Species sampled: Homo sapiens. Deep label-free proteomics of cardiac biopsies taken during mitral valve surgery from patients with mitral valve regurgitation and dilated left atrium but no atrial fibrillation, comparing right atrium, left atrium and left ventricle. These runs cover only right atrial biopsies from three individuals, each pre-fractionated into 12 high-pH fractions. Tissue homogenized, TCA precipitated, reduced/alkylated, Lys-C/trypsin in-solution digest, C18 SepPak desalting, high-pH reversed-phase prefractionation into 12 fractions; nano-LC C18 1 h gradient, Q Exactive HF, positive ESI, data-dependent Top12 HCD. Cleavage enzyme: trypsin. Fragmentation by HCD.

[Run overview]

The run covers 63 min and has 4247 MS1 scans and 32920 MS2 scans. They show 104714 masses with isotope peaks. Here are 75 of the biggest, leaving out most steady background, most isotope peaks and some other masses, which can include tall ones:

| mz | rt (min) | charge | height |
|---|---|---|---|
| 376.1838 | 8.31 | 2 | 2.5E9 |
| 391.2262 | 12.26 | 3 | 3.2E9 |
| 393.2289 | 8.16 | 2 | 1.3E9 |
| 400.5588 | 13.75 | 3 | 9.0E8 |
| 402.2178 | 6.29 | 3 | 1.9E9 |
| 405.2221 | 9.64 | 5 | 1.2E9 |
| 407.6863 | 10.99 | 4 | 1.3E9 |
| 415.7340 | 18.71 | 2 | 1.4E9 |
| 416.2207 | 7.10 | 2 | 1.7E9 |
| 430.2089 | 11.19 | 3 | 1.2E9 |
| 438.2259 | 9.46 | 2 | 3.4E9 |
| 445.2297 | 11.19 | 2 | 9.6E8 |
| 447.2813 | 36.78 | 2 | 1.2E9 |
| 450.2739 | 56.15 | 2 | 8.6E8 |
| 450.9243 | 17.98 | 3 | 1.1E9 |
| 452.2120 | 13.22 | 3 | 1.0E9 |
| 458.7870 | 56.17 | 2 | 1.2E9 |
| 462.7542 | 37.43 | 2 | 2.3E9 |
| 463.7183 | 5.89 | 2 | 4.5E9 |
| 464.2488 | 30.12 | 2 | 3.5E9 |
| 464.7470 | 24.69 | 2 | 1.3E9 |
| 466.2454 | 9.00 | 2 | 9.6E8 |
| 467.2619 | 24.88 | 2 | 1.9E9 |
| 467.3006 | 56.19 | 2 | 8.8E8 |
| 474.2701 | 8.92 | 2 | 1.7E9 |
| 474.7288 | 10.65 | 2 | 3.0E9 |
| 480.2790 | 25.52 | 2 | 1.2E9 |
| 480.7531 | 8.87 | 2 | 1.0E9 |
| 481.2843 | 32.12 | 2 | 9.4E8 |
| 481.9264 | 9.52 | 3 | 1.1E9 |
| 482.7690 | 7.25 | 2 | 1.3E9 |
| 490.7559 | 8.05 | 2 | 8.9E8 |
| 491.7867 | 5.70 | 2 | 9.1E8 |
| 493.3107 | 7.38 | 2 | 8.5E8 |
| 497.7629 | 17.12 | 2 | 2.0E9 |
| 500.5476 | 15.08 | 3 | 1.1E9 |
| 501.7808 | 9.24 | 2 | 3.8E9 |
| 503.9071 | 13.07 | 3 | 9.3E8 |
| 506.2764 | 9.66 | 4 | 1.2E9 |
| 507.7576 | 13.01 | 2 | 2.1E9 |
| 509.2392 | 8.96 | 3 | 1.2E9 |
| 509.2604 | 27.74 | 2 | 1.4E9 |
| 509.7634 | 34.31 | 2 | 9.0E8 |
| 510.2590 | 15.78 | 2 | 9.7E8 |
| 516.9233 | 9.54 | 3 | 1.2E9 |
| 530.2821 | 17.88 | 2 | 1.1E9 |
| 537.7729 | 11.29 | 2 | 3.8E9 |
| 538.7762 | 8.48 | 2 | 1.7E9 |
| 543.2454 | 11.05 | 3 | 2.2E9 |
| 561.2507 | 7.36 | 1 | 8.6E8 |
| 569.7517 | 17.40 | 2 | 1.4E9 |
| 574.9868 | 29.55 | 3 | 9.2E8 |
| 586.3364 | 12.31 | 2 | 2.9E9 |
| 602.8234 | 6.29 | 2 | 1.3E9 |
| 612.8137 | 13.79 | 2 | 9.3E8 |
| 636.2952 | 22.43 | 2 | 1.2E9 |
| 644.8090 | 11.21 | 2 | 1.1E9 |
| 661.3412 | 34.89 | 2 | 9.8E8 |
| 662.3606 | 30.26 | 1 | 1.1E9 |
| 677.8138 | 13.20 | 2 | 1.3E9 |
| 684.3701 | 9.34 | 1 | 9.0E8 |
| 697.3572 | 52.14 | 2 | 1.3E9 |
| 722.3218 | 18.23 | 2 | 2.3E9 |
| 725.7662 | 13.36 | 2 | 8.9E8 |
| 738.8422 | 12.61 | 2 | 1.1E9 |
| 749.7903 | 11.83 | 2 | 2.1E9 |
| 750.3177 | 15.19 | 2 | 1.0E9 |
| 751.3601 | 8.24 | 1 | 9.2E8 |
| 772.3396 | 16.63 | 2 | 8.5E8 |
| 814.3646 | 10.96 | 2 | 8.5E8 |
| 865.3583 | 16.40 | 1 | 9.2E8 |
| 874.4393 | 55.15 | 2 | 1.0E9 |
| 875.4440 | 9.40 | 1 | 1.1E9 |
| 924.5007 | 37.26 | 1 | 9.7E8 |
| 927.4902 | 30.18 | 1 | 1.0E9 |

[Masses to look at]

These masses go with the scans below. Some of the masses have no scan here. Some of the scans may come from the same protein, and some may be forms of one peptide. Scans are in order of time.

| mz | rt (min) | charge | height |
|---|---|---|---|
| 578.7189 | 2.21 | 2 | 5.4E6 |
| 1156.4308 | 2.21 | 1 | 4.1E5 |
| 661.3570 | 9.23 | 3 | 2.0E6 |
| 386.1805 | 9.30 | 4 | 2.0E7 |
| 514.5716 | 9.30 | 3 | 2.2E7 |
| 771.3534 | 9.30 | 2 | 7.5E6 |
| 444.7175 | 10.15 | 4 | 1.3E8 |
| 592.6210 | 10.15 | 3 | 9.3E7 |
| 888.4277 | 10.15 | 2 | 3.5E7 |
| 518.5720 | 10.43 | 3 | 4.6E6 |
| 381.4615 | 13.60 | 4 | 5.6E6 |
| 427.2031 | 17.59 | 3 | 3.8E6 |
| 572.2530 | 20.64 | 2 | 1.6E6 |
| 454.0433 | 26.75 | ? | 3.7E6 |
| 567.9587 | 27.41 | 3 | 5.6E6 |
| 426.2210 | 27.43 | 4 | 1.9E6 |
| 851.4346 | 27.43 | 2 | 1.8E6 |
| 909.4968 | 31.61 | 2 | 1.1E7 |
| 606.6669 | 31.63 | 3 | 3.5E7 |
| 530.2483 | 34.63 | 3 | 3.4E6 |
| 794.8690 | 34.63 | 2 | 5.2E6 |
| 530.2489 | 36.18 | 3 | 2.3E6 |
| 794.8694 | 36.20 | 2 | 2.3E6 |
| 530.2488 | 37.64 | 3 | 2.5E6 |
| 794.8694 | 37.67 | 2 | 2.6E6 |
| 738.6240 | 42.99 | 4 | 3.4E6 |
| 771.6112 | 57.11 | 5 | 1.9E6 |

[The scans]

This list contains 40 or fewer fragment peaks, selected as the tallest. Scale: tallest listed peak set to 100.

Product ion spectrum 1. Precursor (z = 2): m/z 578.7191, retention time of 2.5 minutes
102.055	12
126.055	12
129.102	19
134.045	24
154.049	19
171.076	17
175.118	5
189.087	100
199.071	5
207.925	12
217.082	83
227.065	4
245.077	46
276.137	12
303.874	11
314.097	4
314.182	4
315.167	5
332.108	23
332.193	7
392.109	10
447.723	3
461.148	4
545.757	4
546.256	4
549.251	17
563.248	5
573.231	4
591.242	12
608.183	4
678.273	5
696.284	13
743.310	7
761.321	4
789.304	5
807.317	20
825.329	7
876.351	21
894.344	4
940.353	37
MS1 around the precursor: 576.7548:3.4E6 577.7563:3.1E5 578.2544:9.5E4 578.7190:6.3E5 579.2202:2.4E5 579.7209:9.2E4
Fragment assignments:
| m/z | ion |
|---|---|
| 134.045 | y1 |
| 549.251 | y5 |
| 696.284 | y6 |
| 825.329 | y7 |
| 940.353 | y8 |
| 217.082 | b2 |
| 332.108 | b3 |
| 461.148 | b4 |
| 608.183 | b5 |
| 807.317 | b7 |
| 894.344 | b8 |
| 245.077 | y2-H2O |
| 678.273 | y6-H2O |
| 876.351 | y8-CH4SO |
| 199.071 | b2-H2O |
| 314.097 | b3-H2O |
| 789.304 | b7-H2O |
| 189.087 | a2 |
| 276.137 | int(M[Oxidation]K) |
| 392.109 | int(DEM[Oxidation]) |
| 102.055 | immonium E |
Likeliest peptide: SEDEM[Oxidation]KASED (confidence 99%)
From: Myoglobin (MB, P02144)

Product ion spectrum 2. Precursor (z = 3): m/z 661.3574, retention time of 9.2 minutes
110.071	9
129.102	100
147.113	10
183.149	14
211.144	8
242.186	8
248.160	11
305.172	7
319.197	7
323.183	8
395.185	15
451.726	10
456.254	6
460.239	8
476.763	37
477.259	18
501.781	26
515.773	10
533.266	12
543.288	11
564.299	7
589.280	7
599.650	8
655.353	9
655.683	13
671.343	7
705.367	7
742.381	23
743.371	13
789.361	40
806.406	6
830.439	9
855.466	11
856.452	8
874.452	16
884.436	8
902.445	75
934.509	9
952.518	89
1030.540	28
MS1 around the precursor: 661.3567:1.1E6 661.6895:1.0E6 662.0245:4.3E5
Fragment assignments:
| m/z | ion |
|---|---|
| 147.113 | y1 |
| 248.160 | y2 |
| 319.197 | y3 |
| 456.254 | y4 |
| 543.288 | y5 |
| 671.343 | y6 |
| 742.381 | y7 |
| 855.466 | y8 |
| 952.518 | y9 |
| 476.763 | y9^2+ |
| 830.439 | y15^2+ |
| 599.650 | y16^3+ |
| 323.183 | b3 |
| 460.239 | b4 |
| 589.280 | b5 |
| 789.361 | b7 |
| 395.185 | b7^2+ |
| 902.445 | b8 |
| 451.726 | b8^2+ |
| 1030.540 | b9 |
| 515.773 | b9^2+ |
| 564.299 | b10^2+ |
| 129.102 | y1-H2O |
| 934.509 | y9-H2O |
| 305.172 | b3-H2O |
| 884.436 | b8-H2O |
| 874.452 | a8 |
| 655.353 | parent-H2O^3+ |
| 655.683 | parent-NH3^3+ |
| 183.149 | int(PL-CO) |
| 211.144 | int(PL) |
| 242.186 | int(IK) |
| 110.071 | immonium H |
Likeliest peptide: KGHHEAEIKPLAQSHATK (confidence 70%); or KGHHEAELKPLAQSHATK (confidence 30%)
Leucine and isoleucine cannot be told apart here.
From: Myoglobin (MB, P02144)

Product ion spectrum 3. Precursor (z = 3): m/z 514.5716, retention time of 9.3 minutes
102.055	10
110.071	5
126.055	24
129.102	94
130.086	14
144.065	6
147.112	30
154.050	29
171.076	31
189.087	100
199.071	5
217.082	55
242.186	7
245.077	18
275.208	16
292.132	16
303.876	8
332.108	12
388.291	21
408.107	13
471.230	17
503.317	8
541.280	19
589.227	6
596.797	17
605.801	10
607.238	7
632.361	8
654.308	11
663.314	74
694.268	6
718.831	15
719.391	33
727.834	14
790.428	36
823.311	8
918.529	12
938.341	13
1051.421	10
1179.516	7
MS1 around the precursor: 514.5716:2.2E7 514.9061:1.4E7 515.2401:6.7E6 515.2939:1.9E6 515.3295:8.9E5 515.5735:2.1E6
Fragment assignments:
| m/z | ion |
|---|---|
| 147.112 | y1 |
| 275.208 | y2 |
| 388.291 | y3 |
| 503.317 | y4 |
| 632.361 | y5 |
| 719.391 | y6 |
| 790.428 | y7 |
| 918.529 | y8 |
| 541.280 | y9^2+ |
| 605.801 | y10^2+ |
| 663.314 | y11^2+ |
| 727.834 | y12^2+ |
| 217.082 | b2 |
| 332.108 | b3 |
| 823.311 | b7 |
| 129.102 | y1-H2O |
| 130.086 | y1-NH3 |
| 596.797 | y10-H2O^2+ |
| 654.308 | y11-H2O^2+ |
| 718.831 | y12-H2O^2+ |
| 199.071 | b2-H2O |
| 189.087 | a2 |
| 242.186 | int(LK) |
| 245.077 | int(ED) |
| 292.132 | int(M[Dioxidation]K) |
| 408.107 | int(DEM[Dioxidation]) |
| 102.055 | immonium E |
Likeliest peptide: SEDEM[Dioxidation]KASEDLKK (confidence 90%)
From: Myoglobin (MB, P02144)

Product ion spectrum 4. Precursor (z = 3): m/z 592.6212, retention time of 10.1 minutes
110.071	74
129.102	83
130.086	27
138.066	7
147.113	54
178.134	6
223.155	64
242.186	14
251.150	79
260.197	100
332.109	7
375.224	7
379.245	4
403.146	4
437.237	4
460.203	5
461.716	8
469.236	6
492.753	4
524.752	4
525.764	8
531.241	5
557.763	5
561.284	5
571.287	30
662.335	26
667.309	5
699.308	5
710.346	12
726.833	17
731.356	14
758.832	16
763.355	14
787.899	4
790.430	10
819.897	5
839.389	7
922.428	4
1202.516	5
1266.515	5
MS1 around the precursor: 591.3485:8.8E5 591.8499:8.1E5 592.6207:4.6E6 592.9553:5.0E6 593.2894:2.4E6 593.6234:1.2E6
Fragment assignments:
| m/z | ion |
|---|---|
| 147.113 | y1 |
| 260.197 | y2 |
| 375.224 | y3 |
| 662.335 | y6 |
| 790.430 | y7 |
| 469.236 | y8^2+ |
| 699.308 | y12^2+ |
| 763.355 | y13^2+ |
| 819.897 | y14^2+ |
| 251.150 | b2 |
| 379.245 | b3 |
| 710.346 | b6 |
| 839.389 | b7 |
| 557.763 | b9^2+ |
| 758.832 | b13^2+ |
| 129.102 | y1-H2O |
| 130.086 | y1-NH3 |
| 242.186 | y2-H2O |
| 437.237 | y8-CH4SO^2+ |
| 524.752 | y9-H2O^2+ |
| 667.309 | y12-CH4SO^2+ |
| 731.356 | y13-CH4SO^2+ |
| 787.899 | y14-CH4SO^2+ |
| 922.428 | b8-CH4SO |
| 223.155 | a2 |
| 571.287 | parent-CH4SO^3+ |
| 332.109 | int(SED) |
| 403.146 | int(ASED) |
| 460.203 | int(KSED) |
| 110.071 | immonium H |
Likeliest peptide: HLKSEDEM[Oxidation]KASEDLK (confidence 99%)
From: Myoglobin (MB, P02144)

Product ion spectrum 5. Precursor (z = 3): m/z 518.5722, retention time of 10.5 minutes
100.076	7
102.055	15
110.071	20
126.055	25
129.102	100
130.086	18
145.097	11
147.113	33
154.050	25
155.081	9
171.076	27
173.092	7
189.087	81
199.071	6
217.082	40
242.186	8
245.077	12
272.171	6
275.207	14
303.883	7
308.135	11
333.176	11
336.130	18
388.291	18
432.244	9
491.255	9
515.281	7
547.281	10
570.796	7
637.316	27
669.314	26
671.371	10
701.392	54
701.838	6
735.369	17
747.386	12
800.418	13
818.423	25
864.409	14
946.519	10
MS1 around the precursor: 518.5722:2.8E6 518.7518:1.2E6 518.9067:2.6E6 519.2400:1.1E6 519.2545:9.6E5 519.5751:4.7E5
Compared with scan 3, the neutral mass is about 12.00 Da heavier. Shared peaks include scan 3's b2, y1, y2 and y3. Shifted by that mass, divided by the ion's charge: scan 3's y9^2+ to 547.281, y11^2+ to 669.314.
Fragment assignments:
| m/z | ion |
|---|---|
| 147.113 | y1 |
| 275.207 | y2 |
| 388.291 | y3 |
| 747.386 | y6 |
| 818.423 | y7 |
| 946.519 | y8 |
| 547.281 | y9^2+ |
| 669.314 | y11^2+ |
| 217.082 | b2 |
| 129.102 | y1-H2O |
| 130.086 | y1-NH3 |
| 800.418 | y7-H2O |
| 515.281 | y9-CH4SO^2+ |
| 637.316 | y11-CH4SO^2+ |
| 199.071 | b2-H2O |
| 189.087 | a2 |
| 102.055 | immonium E |
Likeliest peptide: SEDEM[Oxidation]KAS[Formyl]EDLKK (confidence 85%)
From: Myoglobin (MB, P02144)

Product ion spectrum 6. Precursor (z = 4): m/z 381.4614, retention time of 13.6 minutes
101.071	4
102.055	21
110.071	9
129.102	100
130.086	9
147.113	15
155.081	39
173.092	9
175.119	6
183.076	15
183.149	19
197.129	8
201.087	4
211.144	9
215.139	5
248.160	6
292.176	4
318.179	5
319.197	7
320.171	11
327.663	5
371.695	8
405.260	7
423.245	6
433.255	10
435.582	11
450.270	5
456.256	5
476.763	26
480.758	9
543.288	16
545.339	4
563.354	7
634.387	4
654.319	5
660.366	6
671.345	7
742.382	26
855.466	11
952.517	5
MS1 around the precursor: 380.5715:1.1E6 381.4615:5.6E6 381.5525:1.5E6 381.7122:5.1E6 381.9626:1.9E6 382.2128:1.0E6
Fragment assignments:
| m/z | ion |
|---|---|
| 147.113 | y1 |
| 248.160 | y2 |
| 319.197 | y3 |
| 456.256 | y4 |
| 543.288 | y5 |
| 671.345 | y6 |
| 742.382 | y7 |
| 371.695 | y7^2+ |
| 855.466 | y8 |
| 952.517 | y9 |
| 476.763 | y9^2+ |
| 318.179 | y9^3+ |
| 201.087 | b2 |
| 129.102 | y1-H2O |
| 130.086 | y1-NH3 |
| 654.319 | y6-NH3 |
| 327.663 | y6-NH3^2+ |
| 183.076 | b2-H2O |
| 102.055 | a1 |
| 173.092 | a2 |
| 183.149 | int(PL-CO) |
| 211.144 | int(PL) |
| 101.071 | immonium Q |
| 110.071 | immonium H |
Likeliest peptide: EAEIKPLAQSHATK (confidence 50%); or EAELKPLAQSHATK (confidence 50%)
Leucine and isoleucine cannot be told apart here.
From: Myoglobin (MB, P02144)

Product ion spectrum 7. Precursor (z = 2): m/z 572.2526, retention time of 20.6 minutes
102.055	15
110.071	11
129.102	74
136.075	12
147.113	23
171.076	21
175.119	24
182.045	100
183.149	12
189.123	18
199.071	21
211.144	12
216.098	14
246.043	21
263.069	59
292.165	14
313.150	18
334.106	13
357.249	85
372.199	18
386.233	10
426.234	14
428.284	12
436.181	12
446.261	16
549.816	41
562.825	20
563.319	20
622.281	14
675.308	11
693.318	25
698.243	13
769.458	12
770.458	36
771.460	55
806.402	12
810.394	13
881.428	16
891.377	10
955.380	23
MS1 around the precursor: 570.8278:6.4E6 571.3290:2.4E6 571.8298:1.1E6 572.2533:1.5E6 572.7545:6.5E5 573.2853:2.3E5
Fragment assignments:
| m/z | ion |
|---|---|
| 189.123 | y2 |
| 446.261 | y4 |
| 810.394 | y7 |
| 881.428 | y8 |
| 263.069 | b2 |
| 334.106 | b3 |
| 698.243 | b6 |
| 955.380 | b8 |
| 199.071 | b2-CH4SO |
| 891.377 | b8-CH4SO |
| 102.055 | immonium E |
| 136.075 | immonium Y |
Likeliest peptide: DM[Oxidation]ASNYKELG (confidence 65%)
From: Myoglobin (MB, P02144), if the peptide is right

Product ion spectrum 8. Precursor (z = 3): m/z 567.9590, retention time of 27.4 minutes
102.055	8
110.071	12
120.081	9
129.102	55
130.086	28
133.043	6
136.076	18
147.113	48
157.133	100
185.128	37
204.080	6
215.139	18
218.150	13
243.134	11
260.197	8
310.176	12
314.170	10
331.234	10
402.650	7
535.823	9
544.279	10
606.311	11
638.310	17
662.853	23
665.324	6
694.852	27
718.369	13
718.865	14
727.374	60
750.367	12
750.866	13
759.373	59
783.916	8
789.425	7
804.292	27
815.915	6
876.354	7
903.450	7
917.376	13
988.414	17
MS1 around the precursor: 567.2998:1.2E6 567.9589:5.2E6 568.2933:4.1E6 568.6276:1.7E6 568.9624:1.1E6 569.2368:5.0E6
Fragment assignments:
| m/z | ion |
|---|---|
| 147.113 | y1 |
| 310.176 | y2 |
| 638.310 | y10^2+ |
| 694.852 | y11^2+ |
| 759.373 | y12^2+ |
| 815.915 | y13^2+ |
| 544.279 | y13^3+ |
| 185.128 | b2 |
| 314.170 | b3 |
| 129.102 | y1-H2O |
| 130.086 | y1-NH3 |
| 665.324 | y6-CH4SO |
| 606.311 | y10-CH4SO^2+ |
| 662.853 | y11-CH4SO^2+ |
| 727.374 | y12-CH4SO^2+ |
| 750.367 | y12-H2O^2+ |
| 750.866 | y12-NH3^2+ |
| 783.916 | y13-CH4SO^2+ |
| 157.133 | a2 |
| 215.139 | int(LE-CO) |
| 243.134 | int(LE) |
| 102.055 | immonium E |
| 120.081 | immonium F |
| 136.076 | immonium Y |
Likeliest peptide: ALELFRKDM[Oxidation]ASNYK (confidence 90%)
From: Myoglobin (MB, P02144)

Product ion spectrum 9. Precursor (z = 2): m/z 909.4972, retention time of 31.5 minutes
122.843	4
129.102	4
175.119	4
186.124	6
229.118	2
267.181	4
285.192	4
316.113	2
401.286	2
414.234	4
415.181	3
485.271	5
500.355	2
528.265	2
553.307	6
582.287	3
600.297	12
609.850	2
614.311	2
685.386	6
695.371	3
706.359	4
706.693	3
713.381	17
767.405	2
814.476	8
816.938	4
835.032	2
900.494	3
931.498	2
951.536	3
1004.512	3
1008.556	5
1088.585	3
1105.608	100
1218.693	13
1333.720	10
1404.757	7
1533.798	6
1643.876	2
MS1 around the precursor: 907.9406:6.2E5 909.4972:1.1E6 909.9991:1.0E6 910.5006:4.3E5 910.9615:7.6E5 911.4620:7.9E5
Fragment assignments:
| m/z | ion |
|---|---|
| 175.119 | y1 |
| 401.286 | y3 |
| 500.355 | y4 |
| 814.476 | y7 |
| 951.536 | y8 |
| 1008.556 | y9 |
| 1105.608 | y10 |
| 553.307 | y10^2+ |
| 1218.693 | y11 |
| 609.850 | y11^2+ |
| 1333.720 | y12 |
| 1404.757 | y13 |
| 1533.798 | y14 |
| 767.405 | y14^2+ |
| 816.938 | y15^2+ |
| 186.124 | b2 |
| 285.192 | b3 |
| 414.234 | b4 |
| 485.271 | b5 |
| 600.297 | b6 |
| 713.381 | b7 |
| 1004.512 | b10 |
| 1643.876 | b16 |
| 1088.585 | y10-NH3 |
| 267.181 | b3-H2O |
| 582.287 | b6-H2O |
| 695.371 | b7-H2O |
| 685.386 | a7 |
| 900.494 | parent-H2O^2+ |
| 229.118 | int(VE) |
| 316.113 | int(EAD) |
| 415.181 | int(VEAD) |
Likeliest peptide: GKVEADIPGHGQEVLIR (confidence 99%)
From: Myoglobin (MB, P02144)

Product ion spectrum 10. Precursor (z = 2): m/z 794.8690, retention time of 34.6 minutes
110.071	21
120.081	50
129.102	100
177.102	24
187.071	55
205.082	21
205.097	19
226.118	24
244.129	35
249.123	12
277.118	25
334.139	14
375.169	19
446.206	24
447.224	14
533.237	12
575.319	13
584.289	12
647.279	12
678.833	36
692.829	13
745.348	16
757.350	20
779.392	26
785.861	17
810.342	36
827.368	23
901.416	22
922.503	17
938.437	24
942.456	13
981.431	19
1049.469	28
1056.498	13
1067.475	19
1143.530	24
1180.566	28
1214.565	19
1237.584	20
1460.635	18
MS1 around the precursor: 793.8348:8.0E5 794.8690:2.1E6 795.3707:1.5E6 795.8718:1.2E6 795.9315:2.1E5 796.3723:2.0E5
Fragment assignments:
| m/z | ion |
|---|---|
| 205.082 | y2 |
| 779.392 | y7 |
| 942.456 | y8 |
| 1056.498 | y9 |
| 1143.530 | y10 |
| 1214.565 | y11 |
| 1460.635 | y13 |
| 244.129 | b2 |
| 375.169 | b3 |
| 446.206 | b4 |
| 533.237 | b5 |
| 647.279 | b6 |
| 810.342 | b7 |
| 938.437 | b8 |
| 1067.475 | b9 |
| 1180.566 | b10 |
| 1237.584 | b11 |
| 692.829 | b12^2+ |
| 757.350 | b13^2+ |
| 187.071 | y2-H2O |
| 334.139 | y3-H2O |
| 226.118 | b2-H2O |
| 1049.469 | b9-H2O |
| 785.861 | parent-H2O^2+ |
| 177.102 | int(GF-CO) |
| 205.097 | int(GF) |
| 249.123 | int(FQ[Deamidated]-CO) |
| 277.118 | int(FQ[Deamidated]) |
| 447.224 | int(ELGF) |
| 120.081 | immonium F |
Likeliest peptide: KDMASNYKELGFQ[Deamidated]G (confidence 99%)
From: Myoglobin (MB, P02144)

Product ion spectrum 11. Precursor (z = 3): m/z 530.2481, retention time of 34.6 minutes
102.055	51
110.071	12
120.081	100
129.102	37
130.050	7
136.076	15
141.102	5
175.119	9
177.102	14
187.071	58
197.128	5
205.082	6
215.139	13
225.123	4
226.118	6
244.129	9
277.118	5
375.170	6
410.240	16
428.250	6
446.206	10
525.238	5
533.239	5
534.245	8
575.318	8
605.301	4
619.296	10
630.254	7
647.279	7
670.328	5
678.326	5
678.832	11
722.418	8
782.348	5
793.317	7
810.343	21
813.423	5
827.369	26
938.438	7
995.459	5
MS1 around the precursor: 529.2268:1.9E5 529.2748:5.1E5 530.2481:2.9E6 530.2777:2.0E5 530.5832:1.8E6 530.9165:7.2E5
Same neutral mass as scan 10, at another charge and at about the same time. Shared peaks include that scan's b2, b3, b4, b5, b6, b7, b8 and y2.
Fragment assignments:
| m/z | ion |
|---|---|
| 205.082 | y2 |
| 244.129 | b2 |
| 375.170 | b3 |
| 446.206 | b4 |
| 533.239 | b5 |
| 647.279 | b6 |
| 810.343 | b7 |
| 938.438 | b8 |
| 534.245 | b9^2+ |
| 619.296 | b11^2+ |
| 187.071 | y2-H2O |
| 226.118 | b2-H2O |
| 630.254 | b6-NH3 |
| 793.317 | b7-NH3 |
| 525.238 | b9-H2O^2+ |
| 782.348 | a7 |
| 277.118 | int(FQ[Deamidated]) |
| 428.250 | int(KELG) |
| 102.055 | immonium E |
| 120.081 | immonium F |
| 136.076 | immonium Y |
Likeliest peptide: KDMASNYKELGFQ[Deamidated]G (confidence 98%)
From: Myoglobin (MB, P02144)

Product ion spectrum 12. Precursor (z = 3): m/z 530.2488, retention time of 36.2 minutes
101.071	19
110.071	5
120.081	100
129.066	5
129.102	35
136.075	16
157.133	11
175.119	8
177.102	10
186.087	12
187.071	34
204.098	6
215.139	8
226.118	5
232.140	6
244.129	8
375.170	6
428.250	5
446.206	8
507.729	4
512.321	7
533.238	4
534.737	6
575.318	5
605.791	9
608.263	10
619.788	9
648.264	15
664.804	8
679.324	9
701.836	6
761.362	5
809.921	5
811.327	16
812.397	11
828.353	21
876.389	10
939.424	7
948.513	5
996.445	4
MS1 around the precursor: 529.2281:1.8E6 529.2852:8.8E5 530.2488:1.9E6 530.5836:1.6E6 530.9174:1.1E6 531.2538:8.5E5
The same neutral mass as scan 10, at another charge, but 2 min later. A modification may sit on another residue here, which would move the fragments between the two sites. Shared peaks include that scan's b2, b3, b4 and b5.
Fragment assignments:
| m/z | ion |
|---|---|
| 204.098 | y2 |
| 244.129 | b2 |
| 375.170 | b3 |
| 446.206 | b4 |
| 533.238 | b5 |
| 648.264 | b6 |
| 811.327 | b7 |
| 939.424 | b8 |
| 534.737 | b9^2+ |
| 619.788 | b11^2+ |
| 186.087 | y2-H2O |
| 187.071 | y2-NH3 |
| 226.118 | b2-H2O |
| 428.250 | int(KELG) |
| 101.071 | immonium Q |
| 120.081 | immonium F |
| 136.075 | immonium Y |
Likeliest peptide: KDMASN[Deamidated]YKELGFQG (confidence 99%)
From: Myoglobin (MB, P02144)

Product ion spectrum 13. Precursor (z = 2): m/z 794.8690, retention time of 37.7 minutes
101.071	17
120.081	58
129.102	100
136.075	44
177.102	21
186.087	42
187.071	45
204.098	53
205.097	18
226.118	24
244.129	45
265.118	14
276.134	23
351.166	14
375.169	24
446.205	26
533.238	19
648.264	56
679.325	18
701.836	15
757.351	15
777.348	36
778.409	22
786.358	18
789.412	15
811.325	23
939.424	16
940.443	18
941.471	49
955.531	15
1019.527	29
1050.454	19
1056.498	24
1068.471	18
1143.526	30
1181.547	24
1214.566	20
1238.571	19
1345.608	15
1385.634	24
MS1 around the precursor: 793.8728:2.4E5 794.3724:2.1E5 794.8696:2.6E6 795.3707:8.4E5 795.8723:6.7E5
The same precursor as scan 10, but 3 min later. A modification may sit on another residue here, which would move the fragments between the two sites. Shared peaks include scan 10's b2, b3, b4, b5, b13^2+, y9, y10 and y11.
Fragment assignments:
| m/z | ion |
|---|---|
| 204.098 | y2 |
| 351.166 | y3 |
| 778.409 | y7 |
| 941.471 | y8 |
| 1056.498 | y9 |
| 1143.526 | y10 |
| 1214.566 | y11 |
| 1345.608 | y12 |
| 244.129 | b2 |
| 375.169 | b3 |
| 446.205 | b4 |
| 533.238 | b5 |
| 648.264 | b6 |
| 811.325 | b7 |
| 939.424 | b8 |
| 1068.471 | b9 |
| 1181.547 | b10 |
| 1238.571 | b11 |
| 1385.634 | b12 |
| 757.351 | b13^2+ |
| 186.087 | y2-H2O |
| 187.071 | y2-NH3 |
| 226.118 | b2-H2O |
| 1050.454 | b9-H2O |
| 786.358 | parent-NH3^2+ |
| 177.102 | int(GF-CO) |
| 205.097 | int(GF) |
| 276.134 | int(FQ) |
| 101.071 | immonium Q |
| 120.081 | immonium F |
| 136.075 | immonium Y |
Likeliest peptide: KDMASN[Deamidated]YKELGFQG (confidence 99%)
From: Myoglobin (MB, P02144)

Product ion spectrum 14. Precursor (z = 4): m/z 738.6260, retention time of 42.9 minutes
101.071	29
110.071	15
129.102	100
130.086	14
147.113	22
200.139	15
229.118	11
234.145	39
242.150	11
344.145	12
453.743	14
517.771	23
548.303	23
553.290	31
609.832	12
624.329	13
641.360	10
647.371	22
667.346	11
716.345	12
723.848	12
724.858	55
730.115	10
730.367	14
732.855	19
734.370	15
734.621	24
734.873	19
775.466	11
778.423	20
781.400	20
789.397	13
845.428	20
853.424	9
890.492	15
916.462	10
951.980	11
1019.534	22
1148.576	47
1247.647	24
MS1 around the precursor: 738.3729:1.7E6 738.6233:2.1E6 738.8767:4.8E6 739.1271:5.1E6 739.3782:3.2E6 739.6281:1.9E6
Fragment assignments: none
Likeliest peptide: not identified

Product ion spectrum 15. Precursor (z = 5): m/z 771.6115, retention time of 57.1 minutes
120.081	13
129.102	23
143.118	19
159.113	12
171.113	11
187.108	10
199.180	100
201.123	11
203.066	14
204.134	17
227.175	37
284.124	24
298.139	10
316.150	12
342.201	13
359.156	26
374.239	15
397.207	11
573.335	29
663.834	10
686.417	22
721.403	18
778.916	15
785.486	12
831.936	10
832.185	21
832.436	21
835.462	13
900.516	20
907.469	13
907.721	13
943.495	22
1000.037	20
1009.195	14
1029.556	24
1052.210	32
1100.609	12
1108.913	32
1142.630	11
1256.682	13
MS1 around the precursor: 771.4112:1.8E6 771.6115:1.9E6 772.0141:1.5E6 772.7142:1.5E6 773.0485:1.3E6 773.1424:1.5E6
Fragment assignments:
| m/z | ion |
|---|---|
| 204.134 | y2 |
| 778.916 | b14^2+ |
| 835.462 | b15^2+ |
| 129.102 | y1-H2O |
| 187.108 | y2-NH3 |
| 120.081 | immonium F |
Likeliest peptide: TLDPSWLRGQVVGFISQEPVLFGTTIM[Oxidation]ENIRFGK selected as M+2 (confidence 30%)
From: Mitochondrial potassium channel ATP-binding subunit (ABCB8, Q9NUT2), if the peptide is right

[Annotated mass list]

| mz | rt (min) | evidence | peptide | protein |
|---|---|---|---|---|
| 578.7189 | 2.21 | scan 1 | SEDEM[Oxidation]KASED | MB |
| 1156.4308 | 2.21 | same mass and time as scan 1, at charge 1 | SEDEM[Oxidation]KASED | MB |
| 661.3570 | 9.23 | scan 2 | KGHHEAEIKPLAQSHATK (I or L uncertain) | MB |
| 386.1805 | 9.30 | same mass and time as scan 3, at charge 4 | SEDEM[Dioxidation]KASEDLKK | MB |
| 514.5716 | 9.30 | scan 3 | SEDEM[Dioxidation]KASEDLKK | MB |
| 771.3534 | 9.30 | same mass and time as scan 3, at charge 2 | SEDEM[Dioxidation]KASEDLKK | MB |
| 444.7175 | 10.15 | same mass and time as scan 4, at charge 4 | HLKSEDEM[Oxidation]KASEDLK | MB |
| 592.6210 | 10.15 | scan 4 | HLKSEDEM[Oxidation]KASEDLK | MB |
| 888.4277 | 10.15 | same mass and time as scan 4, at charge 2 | HLKSEDEM[Oxidation]KASEDLK | MB |
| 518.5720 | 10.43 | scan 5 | SEDEM[Oxidation]KAS[Formyl]EDLKK | MB |
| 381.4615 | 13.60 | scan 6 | EAEIKPLAQSHATK (I or L uncertain) | MB |
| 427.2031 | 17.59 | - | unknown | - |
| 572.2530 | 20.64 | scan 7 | DM[Oxidation]ASNYKELG (uncertain) | MB, if the peptide is right |
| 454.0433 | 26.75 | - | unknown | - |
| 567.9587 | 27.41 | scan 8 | ALELFRKDM[Oxidation]ASNYK | MB |
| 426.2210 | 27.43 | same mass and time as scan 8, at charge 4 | ALELFRKDM[Oxidation]ASNYK | MB |
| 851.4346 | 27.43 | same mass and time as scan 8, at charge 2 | ALELFRKDM[Oxidation]ASNYK | MB |
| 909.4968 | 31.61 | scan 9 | GKVEADIPGHGQEVLIR | MB |
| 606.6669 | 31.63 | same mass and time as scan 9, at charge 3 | GKVEADIPGHGQEVLIR | MB |
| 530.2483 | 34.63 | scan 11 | KDMASNYKELGFQ[Deamidated]G | MB |
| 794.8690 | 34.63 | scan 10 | KDMASNYKELGFQ[Deamidated]G | MB |
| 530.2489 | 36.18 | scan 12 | KDMASN[Deamidated]YKELGFQG | MB |
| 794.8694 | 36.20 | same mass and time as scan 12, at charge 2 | KDMASN[Deamidated]YKELGFQG | MB |
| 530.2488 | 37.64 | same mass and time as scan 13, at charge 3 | KDMASN[Deamidated]YKELGFQG | MB |
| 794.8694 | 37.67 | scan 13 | KDMASN[Deamidated]YKELGFQG | MB |
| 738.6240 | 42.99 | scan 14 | unknown | - |
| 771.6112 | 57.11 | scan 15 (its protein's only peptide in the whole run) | TLDPSWLRGQVVGFISQEPVLFGTTIM[Oxidation]ENIRFGK selected as M+2 (only a guess) | ABCB8, if the peptide is right (rests on one peptide) |

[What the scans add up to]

- Scans 1, 2, 3, 4, 5, 6, 8, 9, 10, 11, 12 and 13: 8 peptides of Myoglobin (MB, P02144). These scans cover residues 16-32, 49-64, 80-97 and 135-154 of its 154 residues. Scan 7 may belong here too.